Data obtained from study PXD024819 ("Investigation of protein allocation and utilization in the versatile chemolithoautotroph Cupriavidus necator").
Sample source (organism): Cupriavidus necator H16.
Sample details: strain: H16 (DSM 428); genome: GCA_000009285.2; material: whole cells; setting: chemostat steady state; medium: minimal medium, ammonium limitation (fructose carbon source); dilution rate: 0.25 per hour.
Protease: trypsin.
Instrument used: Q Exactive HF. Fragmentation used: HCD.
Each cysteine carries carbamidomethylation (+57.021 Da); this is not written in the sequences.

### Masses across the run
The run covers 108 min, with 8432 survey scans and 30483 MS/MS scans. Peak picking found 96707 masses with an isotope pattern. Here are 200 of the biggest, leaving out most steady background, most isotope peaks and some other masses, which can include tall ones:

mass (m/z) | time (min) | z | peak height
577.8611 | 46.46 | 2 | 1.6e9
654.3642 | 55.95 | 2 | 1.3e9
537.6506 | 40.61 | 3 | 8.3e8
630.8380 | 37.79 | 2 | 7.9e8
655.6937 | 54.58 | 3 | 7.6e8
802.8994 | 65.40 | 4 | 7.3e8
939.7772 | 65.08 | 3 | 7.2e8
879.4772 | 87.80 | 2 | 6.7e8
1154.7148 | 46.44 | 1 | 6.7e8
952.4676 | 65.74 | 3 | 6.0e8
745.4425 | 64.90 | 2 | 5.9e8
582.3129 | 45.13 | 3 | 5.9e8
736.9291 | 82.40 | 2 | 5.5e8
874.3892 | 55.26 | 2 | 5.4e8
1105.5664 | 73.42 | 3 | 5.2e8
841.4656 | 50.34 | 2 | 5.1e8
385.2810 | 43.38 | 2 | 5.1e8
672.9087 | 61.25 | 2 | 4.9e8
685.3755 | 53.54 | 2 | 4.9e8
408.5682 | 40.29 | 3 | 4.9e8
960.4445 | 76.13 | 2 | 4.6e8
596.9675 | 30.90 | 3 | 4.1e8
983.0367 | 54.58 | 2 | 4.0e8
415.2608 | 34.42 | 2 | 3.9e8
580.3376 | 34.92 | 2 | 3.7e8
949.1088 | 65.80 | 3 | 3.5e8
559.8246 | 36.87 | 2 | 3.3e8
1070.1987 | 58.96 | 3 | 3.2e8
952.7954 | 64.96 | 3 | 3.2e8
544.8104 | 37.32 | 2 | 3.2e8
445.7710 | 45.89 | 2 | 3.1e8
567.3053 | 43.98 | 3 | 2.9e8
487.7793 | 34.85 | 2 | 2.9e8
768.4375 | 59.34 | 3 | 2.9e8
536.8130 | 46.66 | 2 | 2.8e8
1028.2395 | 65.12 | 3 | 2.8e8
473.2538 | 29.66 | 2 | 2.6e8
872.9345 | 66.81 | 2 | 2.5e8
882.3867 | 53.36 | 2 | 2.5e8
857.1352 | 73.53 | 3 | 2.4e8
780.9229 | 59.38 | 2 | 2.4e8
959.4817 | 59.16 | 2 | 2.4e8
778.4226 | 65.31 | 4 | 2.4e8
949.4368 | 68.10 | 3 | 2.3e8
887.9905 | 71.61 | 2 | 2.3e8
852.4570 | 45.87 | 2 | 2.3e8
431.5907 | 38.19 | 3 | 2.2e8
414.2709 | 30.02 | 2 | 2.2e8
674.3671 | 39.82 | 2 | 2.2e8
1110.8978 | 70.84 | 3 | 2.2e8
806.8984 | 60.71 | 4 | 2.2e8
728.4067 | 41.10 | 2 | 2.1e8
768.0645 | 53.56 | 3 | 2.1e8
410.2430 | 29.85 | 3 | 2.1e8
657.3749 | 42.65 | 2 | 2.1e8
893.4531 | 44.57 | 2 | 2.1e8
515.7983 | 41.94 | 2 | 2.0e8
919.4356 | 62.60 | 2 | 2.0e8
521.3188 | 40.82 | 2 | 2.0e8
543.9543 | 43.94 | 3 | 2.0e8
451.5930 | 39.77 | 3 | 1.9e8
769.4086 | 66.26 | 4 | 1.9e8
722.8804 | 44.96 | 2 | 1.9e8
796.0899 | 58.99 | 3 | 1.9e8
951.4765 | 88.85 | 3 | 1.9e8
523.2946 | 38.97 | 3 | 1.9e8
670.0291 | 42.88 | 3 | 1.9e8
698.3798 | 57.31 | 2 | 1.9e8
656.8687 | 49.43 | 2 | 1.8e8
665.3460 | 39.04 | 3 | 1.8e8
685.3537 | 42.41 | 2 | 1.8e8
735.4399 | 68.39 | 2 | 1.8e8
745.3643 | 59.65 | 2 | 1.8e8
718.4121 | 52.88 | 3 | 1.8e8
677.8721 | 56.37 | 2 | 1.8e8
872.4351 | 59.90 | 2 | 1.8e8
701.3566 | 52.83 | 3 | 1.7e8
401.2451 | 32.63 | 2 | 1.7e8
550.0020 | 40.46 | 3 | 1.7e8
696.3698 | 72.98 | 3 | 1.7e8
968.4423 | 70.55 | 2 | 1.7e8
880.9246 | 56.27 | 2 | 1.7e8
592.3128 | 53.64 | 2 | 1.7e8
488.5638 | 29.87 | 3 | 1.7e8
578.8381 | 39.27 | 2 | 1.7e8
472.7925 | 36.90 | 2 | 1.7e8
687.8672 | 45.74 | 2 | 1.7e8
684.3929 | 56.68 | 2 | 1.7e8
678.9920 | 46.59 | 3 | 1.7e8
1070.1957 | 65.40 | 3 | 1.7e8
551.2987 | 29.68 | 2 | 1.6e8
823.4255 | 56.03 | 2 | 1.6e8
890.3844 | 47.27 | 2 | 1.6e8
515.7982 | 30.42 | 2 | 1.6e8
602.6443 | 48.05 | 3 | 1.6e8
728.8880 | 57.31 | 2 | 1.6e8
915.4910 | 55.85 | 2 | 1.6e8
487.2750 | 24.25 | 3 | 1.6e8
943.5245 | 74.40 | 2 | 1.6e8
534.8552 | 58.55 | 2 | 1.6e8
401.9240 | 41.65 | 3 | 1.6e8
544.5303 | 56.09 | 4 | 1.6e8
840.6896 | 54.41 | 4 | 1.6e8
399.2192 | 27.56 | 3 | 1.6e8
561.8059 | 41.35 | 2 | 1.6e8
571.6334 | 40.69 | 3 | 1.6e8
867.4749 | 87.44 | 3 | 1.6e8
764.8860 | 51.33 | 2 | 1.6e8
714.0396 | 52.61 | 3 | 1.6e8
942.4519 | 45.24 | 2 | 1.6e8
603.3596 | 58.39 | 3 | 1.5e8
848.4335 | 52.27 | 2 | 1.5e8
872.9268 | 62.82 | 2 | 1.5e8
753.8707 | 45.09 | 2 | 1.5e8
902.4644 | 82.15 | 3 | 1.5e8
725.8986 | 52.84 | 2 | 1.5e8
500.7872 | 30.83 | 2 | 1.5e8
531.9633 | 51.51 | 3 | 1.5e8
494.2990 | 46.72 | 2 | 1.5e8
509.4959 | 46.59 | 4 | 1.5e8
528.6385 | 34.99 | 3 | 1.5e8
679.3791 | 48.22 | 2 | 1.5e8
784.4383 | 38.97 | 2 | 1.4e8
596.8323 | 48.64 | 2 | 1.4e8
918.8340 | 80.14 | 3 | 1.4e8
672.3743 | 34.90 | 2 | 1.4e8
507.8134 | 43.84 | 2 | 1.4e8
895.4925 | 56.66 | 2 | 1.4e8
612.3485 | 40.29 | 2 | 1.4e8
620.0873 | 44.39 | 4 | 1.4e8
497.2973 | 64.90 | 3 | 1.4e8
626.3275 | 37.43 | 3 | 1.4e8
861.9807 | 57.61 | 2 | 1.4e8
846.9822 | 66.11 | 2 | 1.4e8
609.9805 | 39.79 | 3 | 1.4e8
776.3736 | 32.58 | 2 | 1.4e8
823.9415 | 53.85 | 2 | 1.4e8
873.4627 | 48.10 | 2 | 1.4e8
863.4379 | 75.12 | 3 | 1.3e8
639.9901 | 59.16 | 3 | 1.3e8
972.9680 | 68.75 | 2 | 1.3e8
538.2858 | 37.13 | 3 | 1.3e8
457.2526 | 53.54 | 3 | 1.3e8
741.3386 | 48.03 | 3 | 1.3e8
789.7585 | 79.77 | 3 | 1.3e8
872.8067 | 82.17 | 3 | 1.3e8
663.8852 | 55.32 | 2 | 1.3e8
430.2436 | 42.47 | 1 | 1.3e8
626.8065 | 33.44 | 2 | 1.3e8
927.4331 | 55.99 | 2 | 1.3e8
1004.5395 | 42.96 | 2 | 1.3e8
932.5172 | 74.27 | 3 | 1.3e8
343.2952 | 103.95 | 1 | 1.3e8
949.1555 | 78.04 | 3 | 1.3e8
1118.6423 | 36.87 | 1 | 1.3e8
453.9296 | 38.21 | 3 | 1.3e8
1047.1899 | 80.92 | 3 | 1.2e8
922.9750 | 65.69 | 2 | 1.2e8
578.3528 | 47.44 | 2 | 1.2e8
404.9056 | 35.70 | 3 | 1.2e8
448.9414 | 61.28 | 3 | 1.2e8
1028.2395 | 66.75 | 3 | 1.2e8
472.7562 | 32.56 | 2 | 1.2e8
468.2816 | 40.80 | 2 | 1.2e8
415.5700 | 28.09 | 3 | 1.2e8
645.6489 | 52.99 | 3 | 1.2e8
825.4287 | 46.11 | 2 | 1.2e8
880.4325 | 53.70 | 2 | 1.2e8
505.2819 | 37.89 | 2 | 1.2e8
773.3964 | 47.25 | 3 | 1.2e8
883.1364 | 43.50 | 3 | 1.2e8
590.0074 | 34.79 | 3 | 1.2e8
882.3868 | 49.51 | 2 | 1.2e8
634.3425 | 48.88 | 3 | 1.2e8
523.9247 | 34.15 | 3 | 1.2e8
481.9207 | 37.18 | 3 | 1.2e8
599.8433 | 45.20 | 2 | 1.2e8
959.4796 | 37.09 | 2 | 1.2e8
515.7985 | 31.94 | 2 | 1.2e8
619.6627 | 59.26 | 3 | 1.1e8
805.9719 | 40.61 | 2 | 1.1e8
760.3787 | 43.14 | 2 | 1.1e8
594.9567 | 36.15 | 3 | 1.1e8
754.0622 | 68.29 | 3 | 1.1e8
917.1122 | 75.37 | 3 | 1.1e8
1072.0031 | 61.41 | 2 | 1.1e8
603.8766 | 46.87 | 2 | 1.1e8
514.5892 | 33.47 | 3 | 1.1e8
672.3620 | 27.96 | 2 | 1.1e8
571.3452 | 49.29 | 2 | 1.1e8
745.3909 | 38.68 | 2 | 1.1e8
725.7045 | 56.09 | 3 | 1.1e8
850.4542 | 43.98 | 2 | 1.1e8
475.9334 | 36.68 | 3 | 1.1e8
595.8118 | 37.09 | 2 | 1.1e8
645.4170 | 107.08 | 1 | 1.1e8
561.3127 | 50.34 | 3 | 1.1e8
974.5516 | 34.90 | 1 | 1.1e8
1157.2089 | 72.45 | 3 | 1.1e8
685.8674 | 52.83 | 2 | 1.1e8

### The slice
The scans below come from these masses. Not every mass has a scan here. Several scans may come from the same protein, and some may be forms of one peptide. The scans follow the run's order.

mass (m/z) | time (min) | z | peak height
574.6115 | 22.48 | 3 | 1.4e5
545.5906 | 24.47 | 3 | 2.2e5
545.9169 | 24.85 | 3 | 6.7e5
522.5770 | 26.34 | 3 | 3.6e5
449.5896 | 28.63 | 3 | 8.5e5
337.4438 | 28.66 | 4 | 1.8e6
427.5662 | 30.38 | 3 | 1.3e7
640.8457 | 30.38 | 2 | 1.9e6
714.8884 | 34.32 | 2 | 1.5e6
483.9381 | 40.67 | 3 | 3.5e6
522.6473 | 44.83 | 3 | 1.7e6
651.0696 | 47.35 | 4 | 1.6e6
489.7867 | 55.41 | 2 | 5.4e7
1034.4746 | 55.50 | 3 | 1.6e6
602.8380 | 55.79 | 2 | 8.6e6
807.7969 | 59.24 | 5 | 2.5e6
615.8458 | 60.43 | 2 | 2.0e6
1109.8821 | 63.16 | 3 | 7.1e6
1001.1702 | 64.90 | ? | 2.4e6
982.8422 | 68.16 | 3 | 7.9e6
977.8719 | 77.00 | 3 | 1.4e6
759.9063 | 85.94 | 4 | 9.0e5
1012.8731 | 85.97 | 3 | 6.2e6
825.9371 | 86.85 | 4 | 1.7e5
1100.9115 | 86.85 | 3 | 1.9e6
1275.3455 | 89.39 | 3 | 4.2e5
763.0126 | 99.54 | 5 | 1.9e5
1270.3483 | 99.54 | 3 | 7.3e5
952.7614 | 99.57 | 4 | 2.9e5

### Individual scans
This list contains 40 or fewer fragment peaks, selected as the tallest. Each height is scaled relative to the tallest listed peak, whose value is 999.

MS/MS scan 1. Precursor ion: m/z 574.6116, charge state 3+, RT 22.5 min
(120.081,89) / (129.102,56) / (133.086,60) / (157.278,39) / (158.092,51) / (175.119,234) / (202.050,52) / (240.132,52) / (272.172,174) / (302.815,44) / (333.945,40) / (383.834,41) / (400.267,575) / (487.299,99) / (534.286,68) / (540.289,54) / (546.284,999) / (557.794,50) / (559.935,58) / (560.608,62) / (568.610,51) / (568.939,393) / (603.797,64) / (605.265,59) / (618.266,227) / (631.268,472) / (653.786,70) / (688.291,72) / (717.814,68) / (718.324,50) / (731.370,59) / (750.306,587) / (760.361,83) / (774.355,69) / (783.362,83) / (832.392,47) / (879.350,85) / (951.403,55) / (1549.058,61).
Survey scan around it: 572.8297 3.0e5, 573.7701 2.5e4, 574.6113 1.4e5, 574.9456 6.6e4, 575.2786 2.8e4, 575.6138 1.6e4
Proposed peptide: RTEEDGFREDAQLR (0.99)
Identified fragments: 175.119 -> y1 | 487.299 -> y4 | 731.370 -> y6 | 546.284 -> y9++ | 603.797 -> y10++ | 783.362 -> y13++ | 631.268 -> b5 | 688.291 -> b6 | 618.266 -> b10++ | 653.786 -> b11++ | 717.814 -> b12++ | 774.355 -> b13++ | 158.092 -> y1-NH3 | 568.610 -> prec-H2O+++ | 568.939 -> prec-NH3+++ | 120.081 -> immonium F

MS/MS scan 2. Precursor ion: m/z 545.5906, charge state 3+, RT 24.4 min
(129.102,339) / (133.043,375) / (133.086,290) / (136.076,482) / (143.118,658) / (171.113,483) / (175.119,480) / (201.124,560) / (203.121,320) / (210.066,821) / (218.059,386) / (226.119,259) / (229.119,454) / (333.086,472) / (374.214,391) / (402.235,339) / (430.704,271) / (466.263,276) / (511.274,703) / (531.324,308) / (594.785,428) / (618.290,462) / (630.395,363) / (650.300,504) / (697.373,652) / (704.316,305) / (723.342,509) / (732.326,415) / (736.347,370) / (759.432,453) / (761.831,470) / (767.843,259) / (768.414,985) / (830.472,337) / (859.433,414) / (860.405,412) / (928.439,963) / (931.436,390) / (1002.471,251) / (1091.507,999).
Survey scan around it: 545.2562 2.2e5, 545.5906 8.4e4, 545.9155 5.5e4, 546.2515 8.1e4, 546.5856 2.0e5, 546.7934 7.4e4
Proposed peptide: INGCVYCASVHAQR (0.99)
Identified fragments: 175.119 -> y1 | 374.214 -> y3 | 511.274 -> y4 | 697.373 -> y6 | 768.414 -> y7 | 928.439 -> y8 | 1091.507 -> y9 | 704.316 -> y12++ | 133.043 -> immonium C(cam) | 136.076 -> immonium Y

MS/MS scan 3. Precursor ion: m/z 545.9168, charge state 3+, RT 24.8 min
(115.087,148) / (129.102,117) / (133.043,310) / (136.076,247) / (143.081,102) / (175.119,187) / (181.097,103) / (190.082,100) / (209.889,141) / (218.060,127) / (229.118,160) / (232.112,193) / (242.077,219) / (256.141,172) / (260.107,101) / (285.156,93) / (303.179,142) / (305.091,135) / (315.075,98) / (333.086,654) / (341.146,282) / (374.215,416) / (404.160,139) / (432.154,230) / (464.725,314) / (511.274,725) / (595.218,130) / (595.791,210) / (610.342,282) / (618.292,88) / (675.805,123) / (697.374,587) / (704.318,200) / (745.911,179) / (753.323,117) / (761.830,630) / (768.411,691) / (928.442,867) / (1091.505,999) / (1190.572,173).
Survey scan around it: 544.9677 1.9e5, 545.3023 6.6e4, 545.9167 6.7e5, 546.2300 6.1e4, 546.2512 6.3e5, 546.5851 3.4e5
Compared with scan 2, this peptide measures about 0.98 Da heavier. The peaks in common include that scan's y1, y3, y4, y6, y7, y8, y9 and y12++.
Proposed peptide: IN[+0.9840]GCVYCASVHAQR (0.99)
Identified fragments: 175.119 -> y1 | 303.179 -> y2 | 374.215 -> y3 | 511.274 -> y4 | 256.141 -> y4++ | 610.342 -> y5 | 697.374 -> y6 | 768.411 -> y7 | 928.442 -> y8 | 464.725 -> y8++ | 1091.505 -> y9 | 1190.572 -> y10 | 595.791 -> y10++ | 675.805 -> y11++ | 704.318 -> y12++ | 761.830 -> y13++ | 229.118 -> b2 | 753.323 -> y13-NH3++ | 218.060 -> int(GC) | 232.112 -> int(CV-CO) | 260.107 -> int(CV) | 333.086 -> int(N[+0.9840]GC) | 432.154 -> int(N[+0.9840]GCV) | 133.043 -> immonium C(cam) | 136.076 -> immonium Y

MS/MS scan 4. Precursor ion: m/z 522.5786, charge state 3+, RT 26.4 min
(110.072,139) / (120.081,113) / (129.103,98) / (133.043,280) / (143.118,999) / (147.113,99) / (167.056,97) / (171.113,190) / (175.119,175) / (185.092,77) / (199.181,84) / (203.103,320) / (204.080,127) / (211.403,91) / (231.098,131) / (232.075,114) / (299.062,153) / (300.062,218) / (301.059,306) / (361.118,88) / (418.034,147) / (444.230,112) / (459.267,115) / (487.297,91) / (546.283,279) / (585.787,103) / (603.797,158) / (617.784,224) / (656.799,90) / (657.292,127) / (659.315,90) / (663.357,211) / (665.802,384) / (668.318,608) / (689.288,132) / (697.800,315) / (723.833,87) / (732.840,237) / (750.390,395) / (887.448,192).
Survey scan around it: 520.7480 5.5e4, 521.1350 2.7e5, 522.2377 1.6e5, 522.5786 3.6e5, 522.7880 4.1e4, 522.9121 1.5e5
Against scan 1, the neutral mass is about 156.10 Da lighter. The peaks in common include that scan's y1, y4, y9++ and y10++.
Proposed peptide: TEEDGFREDAQLR (0.99)
Identified fragments: 175.119 -> y1 | 487.297 -> y4 | 546.283 -> y9++ | 603.797 -> y10++ | 668.318 -> y11++ | 732.840 -> y12++ | 231.098 -> b2 | 659.315 -> y11-H2O++ | 723.833 -> y12-H2O++ | 203.103 -> a2 | 120.081 -> immonium F
Likely also present: AVCAEM[+15.9949]HSGFGNLR/3 at m/z 522.24, with 171.113 -> b2 | 459.267 -> y4 | 663.357 -> y6 | 750.390 -> y7 | 887.448 -> y8

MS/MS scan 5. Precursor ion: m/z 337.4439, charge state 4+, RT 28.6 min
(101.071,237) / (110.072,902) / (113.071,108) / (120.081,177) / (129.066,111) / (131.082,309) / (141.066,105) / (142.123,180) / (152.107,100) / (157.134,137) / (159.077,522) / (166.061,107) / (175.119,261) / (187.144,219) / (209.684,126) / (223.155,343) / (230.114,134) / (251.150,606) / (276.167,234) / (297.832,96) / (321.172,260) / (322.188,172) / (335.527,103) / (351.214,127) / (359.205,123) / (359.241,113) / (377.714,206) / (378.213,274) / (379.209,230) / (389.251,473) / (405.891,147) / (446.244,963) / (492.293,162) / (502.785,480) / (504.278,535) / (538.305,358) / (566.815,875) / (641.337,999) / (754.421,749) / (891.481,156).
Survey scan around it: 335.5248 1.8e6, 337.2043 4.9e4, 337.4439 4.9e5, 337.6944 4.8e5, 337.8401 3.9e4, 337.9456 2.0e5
Proposed peptide: LTGALHIHDLTR (0.99)
Identified fragments: 175.119 -> y1 | 276.167 -> y2 | 389.251 -> y3 | 504.278 -> y4 | 641.337 -> y5 | 321.172 -> y5++ | 754.421 -> y6 | 377.714 -> y6++ | 891.481 -> y7 | 446.244 -> y7++ | 297.832 -> y7+++ | 502.785 -> y8++ | 335.527 -> y8+++ | 538.305 -> y9++ | 359.205 -> y9+++ | 566.815 -> y10++ | 378.213 -> y10+++ | 187.144 -> a2 | 101.071 -> int(GA-CO) | 129.066 -> int(GA) | 131.082 -> int(TG-CO) | 141.066 -> int(TG-H2O) | 159.077 -> int(TG) | 223.155 -> int(LH-CO) | 230.114 -> int(TGA) | 251.150 -> int(LH) | 322.188 -> int(ALH) | 379.209 -> int(GALH) | 110.072 -> immonium H

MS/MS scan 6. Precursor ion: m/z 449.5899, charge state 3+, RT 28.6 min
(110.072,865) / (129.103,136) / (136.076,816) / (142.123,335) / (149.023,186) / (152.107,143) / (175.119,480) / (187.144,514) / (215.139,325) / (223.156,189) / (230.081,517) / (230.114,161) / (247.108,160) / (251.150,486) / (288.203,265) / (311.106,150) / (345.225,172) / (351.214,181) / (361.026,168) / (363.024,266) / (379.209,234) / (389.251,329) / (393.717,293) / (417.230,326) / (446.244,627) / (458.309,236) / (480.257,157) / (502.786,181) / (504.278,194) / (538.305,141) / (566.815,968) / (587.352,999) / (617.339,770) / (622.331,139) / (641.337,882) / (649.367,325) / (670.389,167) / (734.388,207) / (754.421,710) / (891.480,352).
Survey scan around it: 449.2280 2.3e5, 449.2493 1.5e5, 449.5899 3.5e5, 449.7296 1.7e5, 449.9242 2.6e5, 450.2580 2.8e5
The same neutral mass as scan 5, at another charge and at about the same time. Recurring here: scan 5's y4, y5, y6, y7, y7++, y8++, y9++ and y10++.
Proposed peptide: LTGALHIHDLTR (0.99)
Identified fragments: 175.119 -> y1 | 389.251 -> y3 | 504.278 -> y4 | 641.337 -> y5 | 754.421 -> y6 | 891.480 -> y7 | 446.244 -> y7++ | 502.786 -> y8++ | 538.305 -> y9++ | 566.815 -> y10++ | 617.339 -> y11++ | 215.139 -> b2 | 187.144 -> a2 | 223.156 -> int(LH-CO) | 230.114 -> int(TGA) | 251.150 -> int(LH) | 379.209 -> int(GALH) | 110.072 -> immonium H
Likely also present: YM[+15.9949]ELAVR/2 at m/z 449.23, with 311.106 -> b2 | 345.225 -> y3 | 458.309 -> y4 | 587.352 -> y5 | 734.388 -> y6

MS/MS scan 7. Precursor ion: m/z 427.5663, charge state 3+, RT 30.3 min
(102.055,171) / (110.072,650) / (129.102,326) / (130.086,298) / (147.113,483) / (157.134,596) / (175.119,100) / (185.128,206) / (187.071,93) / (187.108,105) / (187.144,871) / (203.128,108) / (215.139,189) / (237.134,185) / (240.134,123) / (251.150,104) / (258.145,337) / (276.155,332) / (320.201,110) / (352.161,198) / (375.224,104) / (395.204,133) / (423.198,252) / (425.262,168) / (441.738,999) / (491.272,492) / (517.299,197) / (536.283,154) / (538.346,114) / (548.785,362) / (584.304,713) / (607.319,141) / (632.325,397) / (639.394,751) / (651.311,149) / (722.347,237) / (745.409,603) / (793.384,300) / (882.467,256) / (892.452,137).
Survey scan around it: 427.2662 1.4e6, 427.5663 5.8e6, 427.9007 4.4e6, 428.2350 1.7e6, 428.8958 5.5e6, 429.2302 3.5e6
Proposed peptide: LADVHLDAAVEK (0.99)
Identified fragments: 147.113 -> y1 | 276.155 -> y2 | 375.224 -> y3 | 517.299 -> y5 | 632.325 -> y6 | 745.409 -> y7 | 882.467 -> y8 | 441.738 -> y8++ | 491.272 -> y9++ | 548.785 -> y10++ | 584.304 -> y11++ | 185.128 -> b2 | 536.283 -> b5 | 129.102 -> y1-H2O | 130.086 -> y1-NH3 | 258.145 -> y2-H2O | 157.134 -> a2 | 187.071 -> int(AD) | 237.134 -> int(VH) | 251.150 -> int(HL) | 352.161 -> int(DVH) | 423.198 -> int(ADVH) | 102.055 -> immonium E | 110.072 -> immonium H

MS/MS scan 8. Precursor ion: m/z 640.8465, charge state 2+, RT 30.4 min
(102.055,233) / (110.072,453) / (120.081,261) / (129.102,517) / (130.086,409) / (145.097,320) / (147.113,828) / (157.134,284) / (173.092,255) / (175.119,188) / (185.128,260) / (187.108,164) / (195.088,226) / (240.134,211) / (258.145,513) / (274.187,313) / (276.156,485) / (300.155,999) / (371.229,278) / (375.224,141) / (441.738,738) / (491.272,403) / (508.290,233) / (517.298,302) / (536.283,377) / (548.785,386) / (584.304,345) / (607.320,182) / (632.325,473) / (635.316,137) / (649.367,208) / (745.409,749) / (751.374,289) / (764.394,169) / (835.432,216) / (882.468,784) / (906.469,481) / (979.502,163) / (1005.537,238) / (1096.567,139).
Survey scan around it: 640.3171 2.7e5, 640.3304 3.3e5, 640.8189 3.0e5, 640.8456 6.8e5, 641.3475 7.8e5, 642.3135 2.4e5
Same neutral mass as scan 7, in a different charge state and at about the same time. Shared peaks include that scan's y5, y6, y7, y8, y8++, y9++, y10++ and y11++.
Proposed peptide: LADVHLDAAVEK (0.99)
Identified fragments: 147.113 -> y1 | 276.156 -> y2 | 375.224 -> y3 | 517.298 -> y5 | 632.325 -> y6 | 745.409 -> y7 | 882.468 -> y8 | 441.738 -> y8++ | 491.272 -> y9++ | 1096.567 -> y10 | 548.785 -> y10++ | 584.304 -> y11++ | 185.128 -> b2 | 300.155 -> b3 | 536.283 -> b5 | 649.367 -> b6 | 764.394 -> b7 | 835.432 -> b8 | 906.469 -> b9 | 1005.537 -> b10 | 129.102 -> y1-H2O | 130.086 -> y1-NH3 | 258.145 -> y2-H2O | 157.134 -> a2 | 508.290 -> a5 | 102.055 -> immonium E | 110.072 -> immonium H

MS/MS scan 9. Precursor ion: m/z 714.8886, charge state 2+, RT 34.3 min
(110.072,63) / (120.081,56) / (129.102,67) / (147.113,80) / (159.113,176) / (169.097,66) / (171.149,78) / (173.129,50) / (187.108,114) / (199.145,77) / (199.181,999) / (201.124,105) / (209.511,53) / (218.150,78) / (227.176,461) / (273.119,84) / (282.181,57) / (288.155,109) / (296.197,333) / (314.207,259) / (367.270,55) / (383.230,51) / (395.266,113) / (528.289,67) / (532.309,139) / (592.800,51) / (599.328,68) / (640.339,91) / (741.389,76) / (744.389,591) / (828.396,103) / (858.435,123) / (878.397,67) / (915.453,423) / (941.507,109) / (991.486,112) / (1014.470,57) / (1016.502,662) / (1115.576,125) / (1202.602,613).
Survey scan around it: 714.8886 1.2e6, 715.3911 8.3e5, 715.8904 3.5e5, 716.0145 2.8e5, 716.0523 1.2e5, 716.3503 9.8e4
Proposed peptide: LISVTGNPDSNLAK (0.99)
Identified fragments: 147.113 -> y1 | 218.150 -> y2 | 532.309 -> y5 | 744.389 -> y7 | 858.435 -> y8 | 915.453 -> y9 | 1016.502 -> y10 | 1115.576 -> y11 | 1202.602 -> y12 | 227.176 -> b2 | 314.207 -> b3 | 129.102 -> y1-H2O | 201.124 -> y2-NH3 | 592.800 -> y12-H2O++ | 296.197 -> b3-H2O | 395.266 -> b4-H2O | 199.181 -> a2 | 159.113 -> int(SV-CO) | 169.097 -> int(SV-H2O) | 187.108 -> int(SV) | 273.119 -> int(TGN) | 288.155 -> int(SVT)

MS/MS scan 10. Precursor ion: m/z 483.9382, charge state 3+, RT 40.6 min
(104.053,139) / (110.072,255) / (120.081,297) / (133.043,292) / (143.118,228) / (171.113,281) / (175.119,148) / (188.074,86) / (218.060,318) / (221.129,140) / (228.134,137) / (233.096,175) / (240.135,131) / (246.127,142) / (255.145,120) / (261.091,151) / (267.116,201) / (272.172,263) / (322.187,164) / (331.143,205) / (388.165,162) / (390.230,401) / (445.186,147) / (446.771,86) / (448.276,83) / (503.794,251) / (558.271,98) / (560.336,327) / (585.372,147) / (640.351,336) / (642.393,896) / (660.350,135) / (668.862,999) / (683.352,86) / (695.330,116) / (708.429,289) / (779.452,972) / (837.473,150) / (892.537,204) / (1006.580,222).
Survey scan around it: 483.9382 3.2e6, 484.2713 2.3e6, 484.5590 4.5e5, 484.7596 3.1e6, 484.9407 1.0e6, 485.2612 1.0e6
Proposed peptide: LGCLNIHGSLLPR (0.99)
Identified fragments: 175.119 -> y1 | 272.172 -> y2 | 585.372 -> y5 | 642.393 -> y6 | 779.452 -> y7 | 390.230 -> y7++ | 892.537 -> y8 | 446.771 -> y8++ | 1006.580 -> y9 | 503.794 -> y9++ | 560.336 -> y10++ | 640.351 -> y11++ | 668.862 -> y12++ | 171.113 -> b2 | 331.143 -> b3 | 558.271 -> b5 | 255.145 -> y2-NH3 | 660.350 -> y12-NH3++ | 143.118 -> a2 | 218.060 -> int(GC) | 228.134 -> int(LN) | 388.165 -> int(CLN) | 445.186 -> int(GCLN) | 110.072 -> immonium H | 133.043 -> immonium C(cam)

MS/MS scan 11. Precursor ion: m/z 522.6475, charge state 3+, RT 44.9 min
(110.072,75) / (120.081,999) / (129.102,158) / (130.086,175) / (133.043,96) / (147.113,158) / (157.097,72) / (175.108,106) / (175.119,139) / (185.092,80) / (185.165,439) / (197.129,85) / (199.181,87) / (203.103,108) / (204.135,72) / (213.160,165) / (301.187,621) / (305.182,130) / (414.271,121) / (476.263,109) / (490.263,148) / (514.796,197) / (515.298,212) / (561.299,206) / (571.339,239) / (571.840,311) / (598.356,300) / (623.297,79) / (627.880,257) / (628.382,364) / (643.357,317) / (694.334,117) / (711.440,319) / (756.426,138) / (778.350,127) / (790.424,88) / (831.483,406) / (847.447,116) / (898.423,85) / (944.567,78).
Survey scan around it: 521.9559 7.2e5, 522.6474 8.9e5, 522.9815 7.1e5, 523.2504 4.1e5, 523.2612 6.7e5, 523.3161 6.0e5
Proposed peptide: KPTGTLLVDNLLPGK (0.99)
Identified fragments: 147.113 -> y1 | 204.135 -> y2 | 301.187 -> y3 | 414.271 -> y4 | 756.426 -> y7 | 598.356 -> b6 | 711.440 -> b7 | 129.102 -> y1-H2O | 130.086 -> y1-NH3

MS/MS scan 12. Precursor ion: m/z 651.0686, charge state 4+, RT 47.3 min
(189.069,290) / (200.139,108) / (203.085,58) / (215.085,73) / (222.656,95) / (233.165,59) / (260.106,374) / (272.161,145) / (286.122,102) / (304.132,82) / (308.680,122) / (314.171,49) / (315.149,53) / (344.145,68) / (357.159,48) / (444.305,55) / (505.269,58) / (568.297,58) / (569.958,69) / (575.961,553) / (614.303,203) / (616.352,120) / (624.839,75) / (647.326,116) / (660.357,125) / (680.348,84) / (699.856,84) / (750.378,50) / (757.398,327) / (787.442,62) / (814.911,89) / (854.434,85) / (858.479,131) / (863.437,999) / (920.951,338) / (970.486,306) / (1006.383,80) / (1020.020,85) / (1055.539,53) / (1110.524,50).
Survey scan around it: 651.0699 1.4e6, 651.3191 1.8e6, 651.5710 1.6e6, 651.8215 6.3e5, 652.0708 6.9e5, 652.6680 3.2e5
Proposed peptide: GMAMTAVVDPDGHAIGVFTDGDLRR (0.99)
Identified fragments: 444.305 -> y3 | 222.656 -> y3++ | 616.352 -> y5 | 308.680 -> y5++ | 568.297 -> y10++ | 624.839 -> y11++ | 660.357 -> y12++ | 757.398 -> y14++ | 505.269 -> y14+++ | 814.911 -> y15++ | 863.437 -> y16++ | 575.961 -> y16+++ | 920.951 -> y17++ | 614.303 -> y17+++ | 970.486 -> y18++ | 647.326 -> y18+++ | 1020.020 -> y19++ | 680.348 -> y19+++ | 1055.539 -> y20++ | 189.069 -> b2 | 260.106 -> b3 | 854.434 -> y16-H2O++ | 203.085 -> int(MA) | 272.161 -> int(TAV) | 286.122 -> int(AMT-H2O) | 304.132 -> int(AMT) | 314.171 -> int(VVD)

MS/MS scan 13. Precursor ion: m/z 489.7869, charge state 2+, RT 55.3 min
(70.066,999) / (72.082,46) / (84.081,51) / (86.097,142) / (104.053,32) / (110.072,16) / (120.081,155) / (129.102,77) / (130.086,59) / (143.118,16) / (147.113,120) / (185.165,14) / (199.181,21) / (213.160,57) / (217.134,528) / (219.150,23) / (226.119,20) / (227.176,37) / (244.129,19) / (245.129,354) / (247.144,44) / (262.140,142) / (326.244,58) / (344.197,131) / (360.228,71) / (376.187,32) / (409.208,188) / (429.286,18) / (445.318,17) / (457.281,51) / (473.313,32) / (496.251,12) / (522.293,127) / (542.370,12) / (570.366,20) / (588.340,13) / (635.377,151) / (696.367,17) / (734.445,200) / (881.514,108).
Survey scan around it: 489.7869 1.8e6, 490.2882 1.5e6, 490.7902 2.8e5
Proposed peptide: LVPFFLDK (0.90) / LVPFLFDK (0.05)
These differ by one swap of neighbours.
Identified fragments (top candidate): 147.113 -> y1 | 262.140 -> y2 | 522.293 -> y4 | 213.160 -> b2 | 457.281 -> b4 | 129.102 -> y1-H2O | 130.086 -> y1-NH3 | 244.129 -> y2-H2O | 185.165 -> a2 | 429.286 -> a4 | 217.134 -> int(PF-CO) | 245.129 -> int(PF) | 344.197 -> int(VPF) | 376.187 -> int(FLD) | 70.066 -> immonium P | 72.082 -> immonium V | 84.081 -> immonium K-NH3 | 86.097 -> immonium L/I | 120.081 -> immonium F

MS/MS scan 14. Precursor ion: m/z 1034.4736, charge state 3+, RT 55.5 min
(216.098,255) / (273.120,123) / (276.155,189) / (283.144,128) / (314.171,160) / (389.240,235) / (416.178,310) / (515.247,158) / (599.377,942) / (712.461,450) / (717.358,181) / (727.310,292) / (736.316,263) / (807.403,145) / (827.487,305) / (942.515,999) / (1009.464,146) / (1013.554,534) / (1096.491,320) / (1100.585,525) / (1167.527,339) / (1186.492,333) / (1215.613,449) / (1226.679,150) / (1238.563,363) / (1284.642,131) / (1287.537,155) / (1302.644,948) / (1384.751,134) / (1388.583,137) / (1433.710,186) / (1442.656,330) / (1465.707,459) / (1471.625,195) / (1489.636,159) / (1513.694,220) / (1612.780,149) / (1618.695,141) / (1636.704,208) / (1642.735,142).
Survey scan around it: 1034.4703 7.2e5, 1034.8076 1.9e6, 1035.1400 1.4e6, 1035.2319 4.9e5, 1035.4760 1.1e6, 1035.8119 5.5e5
Proposed peptide: SQGAQWDHFETTTFYSDSAN[+0.9840]DLPLLEK (0.99)
Identified fragments: 276.155 -> y2 | 389.240 -> y3 | 599.377 -> y5 | 712.461 -> y6 | 827.487 -> y7 | 942.515 -> y8 | 1013.554 -> y9 | 1100.585 -> y10 | 1215.613 -> y11 | 1302.644 -> y12 | 1465.707 -> y13 | 1612.780 -> y14 | 216.098 -> b2 | 273.120 -> b3 | 1186.492 -> b10 | 1287.537 -> b11 | 1388.583 -> b12 | 1489.636 -> b13 | 1636.704 -> b14 | 1284.642 -> y12-H2O | 1471.625 -> b13-H2O | 736.316 -> b13-H2O++ | 1618.695 -> b14-H2O

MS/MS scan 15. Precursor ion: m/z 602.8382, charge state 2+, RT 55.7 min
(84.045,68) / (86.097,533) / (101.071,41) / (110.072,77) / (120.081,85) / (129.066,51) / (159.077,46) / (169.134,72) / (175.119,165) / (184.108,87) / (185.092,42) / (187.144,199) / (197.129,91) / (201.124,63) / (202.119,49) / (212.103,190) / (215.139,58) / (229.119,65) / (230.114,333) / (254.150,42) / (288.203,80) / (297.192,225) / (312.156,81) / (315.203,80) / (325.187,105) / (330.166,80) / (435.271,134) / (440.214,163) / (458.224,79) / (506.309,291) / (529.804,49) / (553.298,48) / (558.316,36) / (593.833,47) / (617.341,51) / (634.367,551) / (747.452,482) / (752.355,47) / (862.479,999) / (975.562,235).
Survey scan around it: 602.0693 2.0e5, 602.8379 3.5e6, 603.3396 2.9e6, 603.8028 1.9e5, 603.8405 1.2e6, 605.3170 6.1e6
Proposed peptide: AGTLDIQAFLR (0.99)
Identified fragments: 175.119 -> y1 | 288.203 -> y2 | 435.271 -> y3 | 506.309 -> y4 | 634.367 -> y5 | 747.452 -> y6 | 862.479 -> y7 | 975.562 -> y8 | 129.066 -> b2 | 230.114 -> b3 | 458.224 -> b5 | 617.341 -> y5-NH3 | 529.804 -> y9-H2O++ | 558.316 -> y10-H2O++ | 212.103 -> b3-H2O | 325.187 -> b4-H2O | 440.214 -> b5-H2O | 553.298 -> b6-H2O | 101.071 -> a2 | 202.119 -> a3 | 593.833 -> prec-H2O++ | 159.077 -> int(GT) | 187.144 -> int(TL-CO) | 197.129 -> int(TL-H2O) | 201.124 -> int(LD-CO) | 215.139 -> int(TL) | 229.119 -> int(LD) | 312.156 -> int(TLD-H2O) | 330.166 -> int(TLD) | 84.045 -> immonium Q-NH3 | 86.097 -> immonium L/I | 120.081 -> immonium F

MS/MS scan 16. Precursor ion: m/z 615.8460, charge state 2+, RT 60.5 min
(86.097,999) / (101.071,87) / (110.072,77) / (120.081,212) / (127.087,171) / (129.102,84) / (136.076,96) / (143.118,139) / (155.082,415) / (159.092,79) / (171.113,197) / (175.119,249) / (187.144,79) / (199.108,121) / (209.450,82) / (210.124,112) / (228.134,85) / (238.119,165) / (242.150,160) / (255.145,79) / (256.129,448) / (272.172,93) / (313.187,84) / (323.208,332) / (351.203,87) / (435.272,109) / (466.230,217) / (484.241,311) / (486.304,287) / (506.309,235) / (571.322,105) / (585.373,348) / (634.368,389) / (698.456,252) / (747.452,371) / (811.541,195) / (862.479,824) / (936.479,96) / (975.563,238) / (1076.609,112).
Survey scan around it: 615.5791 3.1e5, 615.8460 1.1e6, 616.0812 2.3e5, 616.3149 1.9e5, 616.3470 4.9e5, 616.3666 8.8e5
Relative to scan 15, this peptide measures about 26.02 Da heavier. Recurring here: that scan's y1, y3, y4, y5, y6, y7 and y8. Shifted by that mass: scan 15's b2 to 155.082, b3 to 256.129, b5 to 484.241.
Proposed peptide: [+26.0157]-AGTLDIQAFLR (0.85)
Identified fragments: 175.119 -> y1 | 435.272 -> y3 | 506.309 -> y4 | 634.368 -> y5 | 747.452 -> y6 | 862.479 -> y7 | 975.563 -> y8 | 1076.609 -> y9 | 155.082 -> b2 | 256.129 -> b3 | 484.241 -> b5 | 238.119 -> b3-H2O | 351.203 -> b4-H2O | 466.230 -> b5-H2O | 127.087 -> a2 | 228.134 -> a3 | 242.150 -> int(IQ) | 313.187 -> int(IQA) | 86.097 -> immonium L/I | 101.071 -> immonium Q | 120.081 -> immonium F

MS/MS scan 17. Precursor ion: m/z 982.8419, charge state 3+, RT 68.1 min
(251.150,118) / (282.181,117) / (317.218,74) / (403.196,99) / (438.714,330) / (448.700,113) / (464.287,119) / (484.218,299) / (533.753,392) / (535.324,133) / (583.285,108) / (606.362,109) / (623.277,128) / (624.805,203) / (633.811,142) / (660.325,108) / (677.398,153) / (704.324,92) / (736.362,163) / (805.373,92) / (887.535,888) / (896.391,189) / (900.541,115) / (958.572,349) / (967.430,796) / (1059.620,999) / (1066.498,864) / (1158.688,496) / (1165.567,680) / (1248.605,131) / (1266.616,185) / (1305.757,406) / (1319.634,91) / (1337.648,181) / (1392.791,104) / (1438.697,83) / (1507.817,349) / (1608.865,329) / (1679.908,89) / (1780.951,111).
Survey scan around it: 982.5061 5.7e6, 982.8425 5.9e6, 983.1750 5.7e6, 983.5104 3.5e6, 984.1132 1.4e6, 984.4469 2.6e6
Proposed peptide: HLEAGDLCAVVTATN[+0.9840]SFVTAPIAAAFGIK at M+1 (0.90)
Identified fragments: 317.218 -> y3 | 464.287 -> y4 | 535.324 -> y5 | 606.362 -> y6 | 677.398 -> y7 | 887.535 -> y9 | 958.572 -> y10 | 1059.620 -> y11 | 1158.688 -> y12 | 1305.757 -> y13 | 1392.791 -> y14 | 1507.817 -> y15 | 1608.865 -> y16 | 1679.908 -> y17 | 1780.951 -> y18 | 251.150 -> b2 | 623.277 -> b6 | 736.362 -> b7 | 896.391 -> b8 | 448.700 -> b8++ | 967.430 -> b9 | 484.218 -> b9++ | 1066.498 -> b10 | 533.753 -> b10++ | 1165.567 -> b11 | 583.285 -> b11++ | 1266.616 -> b12 | 633.811 -> b12++ | 1337.648 -> b13 | 1438.697 -> b14 | 1248.605 -> b12-H2O | 624.805 -> b12-H2O++ | 1319.634 -> b13-H2O | 660.325 -> b13-H2O++ | 282.181 -> int(API)

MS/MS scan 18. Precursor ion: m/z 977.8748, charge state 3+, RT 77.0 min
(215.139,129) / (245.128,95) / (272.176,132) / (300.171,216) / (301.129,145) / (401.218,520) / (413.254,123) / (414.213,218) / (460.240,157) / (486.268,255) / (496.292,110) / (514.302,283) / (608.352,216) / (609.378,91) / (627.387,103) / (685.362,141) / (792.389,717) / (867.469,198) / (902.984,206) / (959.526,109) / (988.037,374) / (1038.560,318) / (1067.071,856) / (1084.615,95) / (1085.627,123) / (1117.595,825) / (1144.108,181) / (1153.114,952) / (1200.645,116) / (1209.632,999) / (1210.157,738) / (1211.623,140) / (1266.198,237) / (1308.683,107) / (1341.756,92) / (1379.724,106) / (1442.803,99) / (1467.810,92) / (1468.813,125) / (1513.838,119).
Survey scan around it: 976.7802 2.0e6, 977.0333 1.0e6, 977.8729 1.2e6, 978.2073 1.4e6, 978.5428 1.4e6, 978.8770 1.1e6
Proposed peptide: TLWLLATGTGLAPFLSIIRDPEVYER (0.99)
Identified fragments: 792.389 -> y6 | 867.469 -> y14++ | 902.984 -> y15++ | 959.526 -> y16++ | 988.037 -> y17++ | 1038.560 -> y18++ | 1067.071 -> y19++ | 1117.595 -> y20++ | 1153.114 -> y21++ | 1266.198 -> y23++ | 215.139 -> b2 | 401.218 -> b3 | 514.302 -> b4 | 627.387 -> b5 | 1442.803 -> b14 | 1144.108 -> y21-H2O++ | 1200.645 -> y22-H2O++ | 496.292 -> b4-H2O | 609.378 -> b5-H2O | 245.128 -> int(PF) | 272.176 -> int(LW-CO) | 300.171 -> int(LW) | 413.254 -> int(LWL)

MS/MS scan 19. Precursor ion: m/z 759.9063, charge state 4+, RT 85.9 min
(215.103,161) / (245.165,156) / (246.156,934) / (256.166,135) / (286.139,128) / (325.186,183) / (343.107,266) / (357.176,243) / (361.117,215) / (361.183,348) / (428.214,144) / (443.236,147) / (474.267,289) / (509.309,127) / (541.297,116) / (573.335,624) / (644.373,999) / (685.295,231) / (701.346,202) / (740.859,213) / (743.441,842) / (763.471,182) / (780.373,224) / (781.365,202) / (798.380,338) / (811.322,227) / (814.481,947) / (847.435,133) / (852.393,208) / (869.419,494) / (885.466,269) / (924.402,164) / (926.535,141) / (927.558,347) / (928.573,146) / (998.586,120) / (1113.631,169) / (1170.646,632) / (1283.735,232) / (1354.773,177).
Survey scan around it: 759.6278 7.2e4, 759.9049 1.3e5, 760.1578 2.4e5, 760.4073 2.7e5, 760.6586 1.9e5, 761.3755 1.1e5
Proposed peptide: EACPLNLAPTASTTAALALGDALAVAVLDAR (0.99)
Identified fragments: 246.156 -> y2 | 361.183 -> y3 | 474.267 -> y4 | 573.335 -> y5 | 644.373 -> y6 | 743.441 -> y7 | 814.481 -> y8 | 927.558 -> y9 | 1113.631 -> y11 | 1170.646 -> y12 | 1283.735 -> y13 | 1354.773 -> y14 | 361.117 -> b3 | 685.295 -> b6 | 798.380 -> b7 | 869.419 -> b8 | 343.107 -> b3-H2O | 780.373 -> b7-H2O | 852.393 -> b8-NH3 | 256.166 -> int(AAL) | 286.139 -> int(LGD) | 325.186 -> int(PLN) | 357.176 -> int(PTAS) | 509.309 -> int(PLNLA)

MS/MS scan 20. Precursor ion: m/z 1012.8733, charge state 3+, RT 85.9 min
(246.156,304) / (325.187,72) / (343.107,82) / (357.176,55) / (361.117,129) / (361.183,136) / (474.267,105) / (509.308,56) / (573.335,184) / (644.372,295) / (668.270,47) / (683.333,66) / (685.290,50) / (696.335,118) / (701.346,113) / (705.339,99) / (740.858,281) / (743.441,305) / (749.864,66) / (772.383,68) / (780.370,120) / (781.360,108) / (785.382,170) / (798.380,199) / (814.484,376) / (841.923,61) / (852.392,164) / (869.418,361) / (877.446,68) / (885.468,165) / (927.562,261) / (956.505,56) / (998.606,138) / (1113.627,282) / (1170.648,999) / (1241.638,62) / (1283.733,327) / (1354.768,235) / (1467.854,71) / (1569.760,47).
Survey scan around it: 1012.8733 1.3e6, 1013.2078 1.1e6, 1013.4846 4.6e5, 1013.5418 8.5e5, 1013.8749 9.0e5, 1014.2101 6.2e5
The same neutral mass as scan 19, in a different charge state and at about the same time. Recurring here: scan 19's y6, y7, y8, y9, y11, y12, y13 and y14.
Proposed peptide: EACPLNLAPTASTTAALALGDALAVAVLDAR (0.99)
Identified fragments: 246.156 -> y2 | 361.183 -> y3 | 474.267 -> y4 | 573.335 -> y5 | 644.372 -> y6 | 743.441 -> y7 | 814.484 -> y8 | 927.562 -> y9 | 998.606 -> y10 | 1113.627 -> y11 | 1170.648 -> y12 | 1283.733 -> y13 | 1354.768 -> y14 | 1467.854 -> y15 | 361.117 -> b3 | 798.380 -> b7 | 869.418 -> b8 | 1569.760 -> b16 | 343.107 -> b3-H2O | 668.270 -> b6-NH3 | 780.370 -> b7-H2O | 781.360 -> b7-NH3 | 852.392 -> b8-NH3 | 325.187 -> int(PLN) | 357.176 -> int(PTAS) | 509.308 -> int(PLNLA)

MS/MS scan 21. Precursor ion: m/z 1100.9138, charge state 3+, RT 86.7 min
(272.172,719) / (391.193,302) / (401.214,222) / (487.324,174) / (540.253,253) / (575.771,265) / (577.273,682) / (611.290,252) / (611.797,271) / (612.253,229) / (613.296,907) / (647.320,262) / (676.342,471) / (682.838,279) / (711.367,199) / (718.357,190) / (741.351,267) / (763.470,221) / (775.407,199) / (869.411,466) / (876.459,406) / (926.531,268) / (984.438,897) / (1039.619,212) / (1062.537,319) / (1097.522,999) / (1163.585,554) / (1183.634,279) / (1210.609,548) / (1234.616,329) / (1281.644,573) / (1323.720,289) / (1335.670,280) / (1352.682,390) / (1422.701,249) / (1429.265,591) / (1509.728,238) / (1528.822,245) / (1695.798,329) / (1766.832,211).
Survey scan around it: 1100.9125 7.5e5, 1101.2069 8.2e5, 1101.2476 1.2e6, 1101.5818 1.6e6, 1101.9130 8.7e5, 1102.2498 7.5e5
Proposed peptide: GSTPTPNPLAPLRDFITGLAALLDQQPDEPR (0.90)
Identified fragments: 272.172 -> y2 | 401.214 -> y3 | 613.296 -> y5 | 741.351 -> y6 | 869.411 -> y7 | 984.438 -> y8 | 1097.522 -> y9 | 1210.609 -> y10 | 1281.644 -> y11 | 1352.682 -> y12 | 1323.720 -> y24++ | 1429.265 -> y26++
Likely also present: ITPQDGVDPVEAAAAVAGESSTATWTVVWTDR/3 at m/z 1100.88, with 391.193 -> y3 | 577.273 -> y4 | 676.342 -> y5 | 711.367 -> b7 | 775.407 -> y6 | 876.459 -> y7 | 1062.537 -> y8 | 1163.585 -> y9 | 1234.616 -> y10 | 1335.670 -> y11 | 1422.701 -> y12 | 1509.728 -> y13 | 1695.798 -> y15 | 1766.832 -> y16

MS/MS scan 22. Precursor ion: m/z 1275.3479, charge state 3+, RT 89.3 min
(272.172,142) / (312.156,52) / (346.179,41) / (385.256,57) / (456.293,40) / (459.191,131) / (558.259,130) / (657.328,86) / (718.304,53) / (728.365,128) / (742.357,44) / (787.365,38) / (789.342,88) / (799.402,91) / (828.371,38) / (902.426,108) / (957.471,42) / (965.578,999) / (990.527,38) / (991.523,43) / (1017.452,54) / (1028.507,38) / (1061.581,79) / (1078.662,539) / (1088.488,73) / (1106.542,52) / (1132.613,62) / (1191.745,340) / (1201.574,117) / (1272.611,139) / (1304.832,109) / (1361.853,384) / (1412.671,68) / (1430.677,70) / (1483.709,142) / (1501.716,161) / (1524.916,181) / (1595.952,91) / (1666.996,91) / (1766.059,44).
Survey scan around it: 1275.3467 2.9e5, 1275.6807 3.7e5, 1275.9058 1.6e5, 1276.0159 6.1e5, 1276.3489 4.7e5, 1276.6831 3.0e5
Proposed peptide: YPEDAAAAIDALAGTAPDVM[+15.9949]VVAAYGLILPAEVLALPR (0.99)
Identified fragments: 272.172 -> y2 | 385.256 -> y3 | 456.293 -> y4 | 965.578 -> y9 | 1078.662 -> y10 | 1191.745 -> y11 | 1304.832 -> y12 | 1361.853 -> y13 | 1524.916 -> y14 | 1595.952 -> y15 | 1666.996 -> y16 | 1766.059 -> y17 | 718.304 -> b7 | 789.342 -> b8 | 902.426 -> b9 | 1017.452 -> b10 | 1088.488 -> b11 | 1201.574 -> b12 | 1272.611 -> b13 | 1430.677 -> b15 | 1501.716 -> b16 | 1412.671 -> b15-H2O | 1483.709 -> b16-H2O | 312.156 -> int(PDV) | 346.179 -> int(VM[+15.9949]V) | 459.191 -> int(PDVM[+15.9949]) | 558.259 -> int(PDVM[+15.9949]V) | 657.328 -> int(PDVM[+15.9949]VV)

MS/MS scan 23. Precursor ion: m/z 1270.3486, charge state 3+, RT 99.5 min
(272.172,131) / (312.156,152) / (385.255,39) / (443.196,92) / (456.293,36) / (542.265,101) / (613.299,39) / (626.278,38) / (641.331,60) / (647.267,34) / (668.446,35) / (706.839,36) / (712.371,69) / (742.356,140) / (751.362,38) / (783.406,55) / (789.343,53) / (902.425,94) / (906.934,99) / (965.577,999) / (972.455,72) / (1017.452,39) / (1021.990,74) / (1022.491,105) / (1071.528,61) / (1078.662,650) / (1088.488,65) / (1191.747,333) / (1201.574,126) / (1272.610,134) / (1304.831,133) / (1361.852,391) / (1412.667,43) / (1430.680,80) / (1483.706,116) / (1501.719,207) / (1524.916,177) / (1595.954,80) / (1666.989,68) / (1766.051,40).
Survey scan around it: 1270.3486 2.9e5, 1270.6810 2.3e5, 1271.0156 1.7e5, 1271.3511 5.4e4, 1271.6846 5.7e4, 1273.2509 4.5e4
Proposed peptide: YPEDAAAAIDALAGTAPDVMVVAAYGLILPAEVLALPR at M+1 (0.95)
Identified fragments: 272.172 -> y2 | 385.255 -> y3 | 456.293 -> y4 | 668.446 -> y6 | 965.577 -> y9 | 1078.662 -> y10 | 1191.747 -> y11 | 1304.831 -> y12 | 1361.852 -> y13 | 1524.916 -> y14 | 1595.954 -> y15 | 1666.989 -> y16 | 1766.051 -> y17 | 647.267 -> b6 | 789.343 -> b8 | 902.425 -> b9 | 1017.452 -> b10 | 1088.488 -> b11 | 1201.574 -> b12 | 1272.610 -> b13 | 1430.680 -> b15 | 1501.719 -> b16 | 1412.667 -> b15-H2O | 1483.706 -> b16-H2O | 312.156 -> int(PDV) | 443.196 -> int(PDVM) | 542.265 -> int(PDVMV) | 641.331 -> int(PDVMVV)

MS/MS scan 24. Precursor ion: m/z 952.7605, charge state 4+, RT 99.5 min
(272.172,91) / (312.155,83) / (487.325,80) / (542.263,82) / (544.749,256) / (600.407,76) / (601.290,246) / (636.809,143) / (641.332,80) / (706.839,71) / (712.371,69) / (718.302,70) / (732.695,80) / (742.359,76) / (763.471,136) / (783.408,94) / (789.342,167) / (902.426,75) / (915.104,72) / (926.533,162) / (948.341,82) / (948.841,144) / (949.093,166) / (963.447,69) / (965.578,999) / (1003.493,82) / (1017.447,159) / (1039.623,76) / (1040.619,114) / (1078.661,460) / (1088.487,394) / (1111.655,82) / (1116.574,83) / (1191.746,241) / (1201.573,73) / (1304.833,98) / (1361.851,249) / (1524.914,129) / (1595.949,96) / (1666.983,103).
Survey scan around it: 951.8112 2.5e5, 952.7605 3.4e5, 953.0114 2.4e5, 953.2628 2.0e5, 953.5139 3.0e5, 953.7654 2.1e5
Relative to scan 22, the neutral mass is about 16.01 Da lighter. Shared peaks include scan 22's y9, y10, y11, y12, y13, y14, y15 and y16.
Proposed peptide: YPEDAAAAIDALAGTAPDVMVVAAYGLILPAEVLALPR (0.90)
Identified fragments: 272.172 -> y2 | 965.578 -> y9 | 1078.661 -> y10 | 1191.746 -> y11 | 1304.833 -> y12 | 1361.851 -> y13 | 1524.914 -> y14 | 1595.949 -> y15 | 1666.983 -> y16 | 718.302 -> b7 | 789.342 -> b8 | 902.426 -> b9 | 1017.447 -> b10 | 1088.487 -> b11 | 1201.573 -> b12 | 312.155 -> int(PDV) | 542.263 -> int(PDVMV) | 641.332 -> int(PDVMVV)

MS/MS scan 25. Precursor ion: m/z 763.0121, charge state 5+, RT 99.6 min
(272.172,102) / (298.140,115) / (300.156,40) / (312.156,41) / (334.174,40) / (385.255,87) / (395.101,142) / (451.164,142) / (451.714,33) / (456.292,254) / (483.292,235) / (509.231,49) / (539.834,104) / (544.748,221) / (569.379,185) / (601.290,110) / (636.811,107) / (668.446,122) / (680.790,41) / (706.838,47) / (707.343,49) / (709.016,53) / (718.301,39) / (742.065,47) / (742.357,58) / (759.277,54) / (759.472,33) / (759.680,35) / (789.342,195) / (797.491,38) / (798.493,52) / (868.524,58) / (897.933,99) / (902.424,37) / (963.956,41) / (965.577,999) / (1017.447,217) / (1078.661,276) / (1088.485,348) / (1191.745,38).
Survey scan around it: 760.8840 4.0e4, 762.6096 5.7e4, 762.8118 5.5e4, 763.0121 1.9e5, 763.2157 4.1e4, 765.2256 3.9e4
Proposed peptide: YPEDAAAAIDALAGTAPDVMVVAAYGLILPAEVLALPR at M+3 (0.90)
Identified fragments: 272.172 -> y2 | 385.255 -> y3 | 456.292 -> y4 | 569.379 -> y5 | 668.446 -> y6 | 797.491 -> y7 | 868.524 -> y8 | 965.577 -> y9 | 483.292 -> y9++ | 1078.661 -> y10 | 539.834 -> y10++ | 1191.745 -> y11 | 718.301 -> b7 | 789.342 -> b8 | 902.424 -> b9 | 1017.447 -> b10 | 1088.485 -> b11 | 298.140 -> int(PAE) | 300.156 -> int(AID) | 312.156 -> int(PDV) | 334.174 -> int(YGL) | 798.493 -> y7 M+1

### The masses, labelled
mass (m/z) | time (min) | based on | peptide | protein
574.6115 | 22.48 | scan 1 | RTEEDGFREDAQLR | Lipoprotein membrane protein (A0AAE5ZD58)
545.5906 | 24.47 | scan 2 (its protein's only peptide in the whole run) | INGCVYCASVHAQR | Alkylhydroperoxidase (Q0KBA5) (rests on one peptide)
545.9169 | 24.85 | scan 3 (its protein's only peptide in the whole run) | IN[+0.9840]GCVYCASVHAQR | Alkylhydroperoxidase (Q0KBA5) (rests on one peptide)
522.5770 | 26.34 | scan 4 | TEEDGFREDAQLR | Lipoprotein membrane protein (A0AAE5ZD58)
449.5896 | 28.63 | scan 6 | LTGALHIHDLTR | gutQ
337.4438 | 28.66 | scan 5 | LTGALHIHDLTR | gutQ
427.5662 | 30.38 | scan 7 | LADVHLDAAVEK | gutQ
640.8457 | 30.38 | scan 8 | LADVHLDAAVEK | gutQ
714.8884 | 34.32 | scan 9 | LISVTGNPDSNLAK | gutQ
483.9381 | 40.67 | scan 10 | LGCLNIHGSLLPR | fmt
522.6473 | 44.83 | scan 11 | KPTGTLLVDNLLPGK | ferredoxin--NADP(+) reductase (Q0K516)
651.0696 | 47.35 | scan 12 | GMAMTAVVDPDGHAIGVFTDGDLRR | gutQ
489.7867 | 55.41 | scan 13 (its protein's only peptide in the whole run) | LVPFFLDK | Arylesterase (A0A367PCG2) (rests on one peptide)
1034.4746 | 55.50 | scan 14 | SQGAQWDHFETTTFYSDSAN[+0.9840]DLPLLEK | HAD-IB family hydrolase (A0AAE6DHA8)
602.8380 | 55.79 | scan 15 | AGTLDIQAFLR | HAD-IB family hydrolase (A0AAE6DHA8)
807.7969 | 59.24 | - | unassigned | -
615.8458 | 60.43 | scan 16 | [+26.0157]-AGTLDIQAFLR | HAD-IB family hydrolase (A0AAE6DHA8)
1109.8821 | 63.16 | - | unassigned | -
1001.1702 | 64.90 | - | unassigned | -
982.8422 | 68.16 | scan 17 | HLEAGDLCAVVTATN[+0.9840]SFVTAPIAAAFGIK at M+1 | HAD-IB family hydrolase (A0AAE6DHA8)
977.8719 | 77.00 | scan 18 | TLWLLATGTGLAPFLSIIRDPEVYER | ferredoxin--NADP(+) reductase (Q0K516)
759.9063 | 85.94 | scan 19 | EACPLNLAPTASTTAALALGDALAVAVLDAR | gutQ
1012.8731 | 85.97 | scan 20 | EACPLNLAPTASTTAALALGDALAVAVLDAR | gutQ
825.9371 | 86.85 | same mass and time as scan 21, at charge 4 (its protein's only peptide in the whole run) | GSTPTPNPLAPLRDFITGLAALLDQQPDEPR | cdo (rests on one peptide)
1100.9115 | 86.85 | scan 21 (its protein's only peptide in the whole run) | GSTPTPNPLAPLRDFITGLAALLDQQPDEPR | cdo (rests on one peptide)
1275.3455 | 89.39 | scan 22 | YPEDAAAAIDALAGTAPDVM[+15.9949]VVAAYGLILPAEVLALPR | fmt
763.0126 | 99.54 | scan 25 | YPEDAAAAIDALAGTAPDVMVVAAYGLILPAEVLALPR at M+3 | fmt
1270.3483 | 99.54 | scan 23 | YPEDAAAAIDALAGTAPDVMVVAAYGLILPAEVLALPR at M+1 | fmt
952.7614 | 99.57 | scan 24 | YPEDAAAAIDALAGTAPDVMVVAAYGLILPAEVLALPR | fmt

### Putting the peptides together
- Scans 1 and 4: 2 peptides of Lipoprotein membrane protein (E6A55_00565, A0AAE5ZD58). These scans cover residues 52-65 of its 158 residues.
- Scans 5, 6, 7, 8, 9, 12, 19 and 20: 5 peptides of Predicted sugar phosphate isomerase involved in capsule formation (gutQ, Q0KEN0). These scans cover residues 130-186, 240-264 and 318-329 of its 333 residues.
- Scans 10, 22, 23, 24 and 25: 2 peptides of Methionyl-tRNA formyltransferase (fmt, Q0K5G6). These scans cover residues 78-128 of its 337 residues.
- Scans 11 and 18: 2 peptides of ferredoxin--NADP(+) reductase (H16_B0102, Q0K516). These scans cover residues 135-175 of its 297 residues.
- Scans 14, 15, 16 and 17: 3 peptides of HAD-IB family hydrolase (E6A55_15695, A0AAE6DHA8). These scans cover residues 49-59, 100-128 and 170-196 of its 224 residues.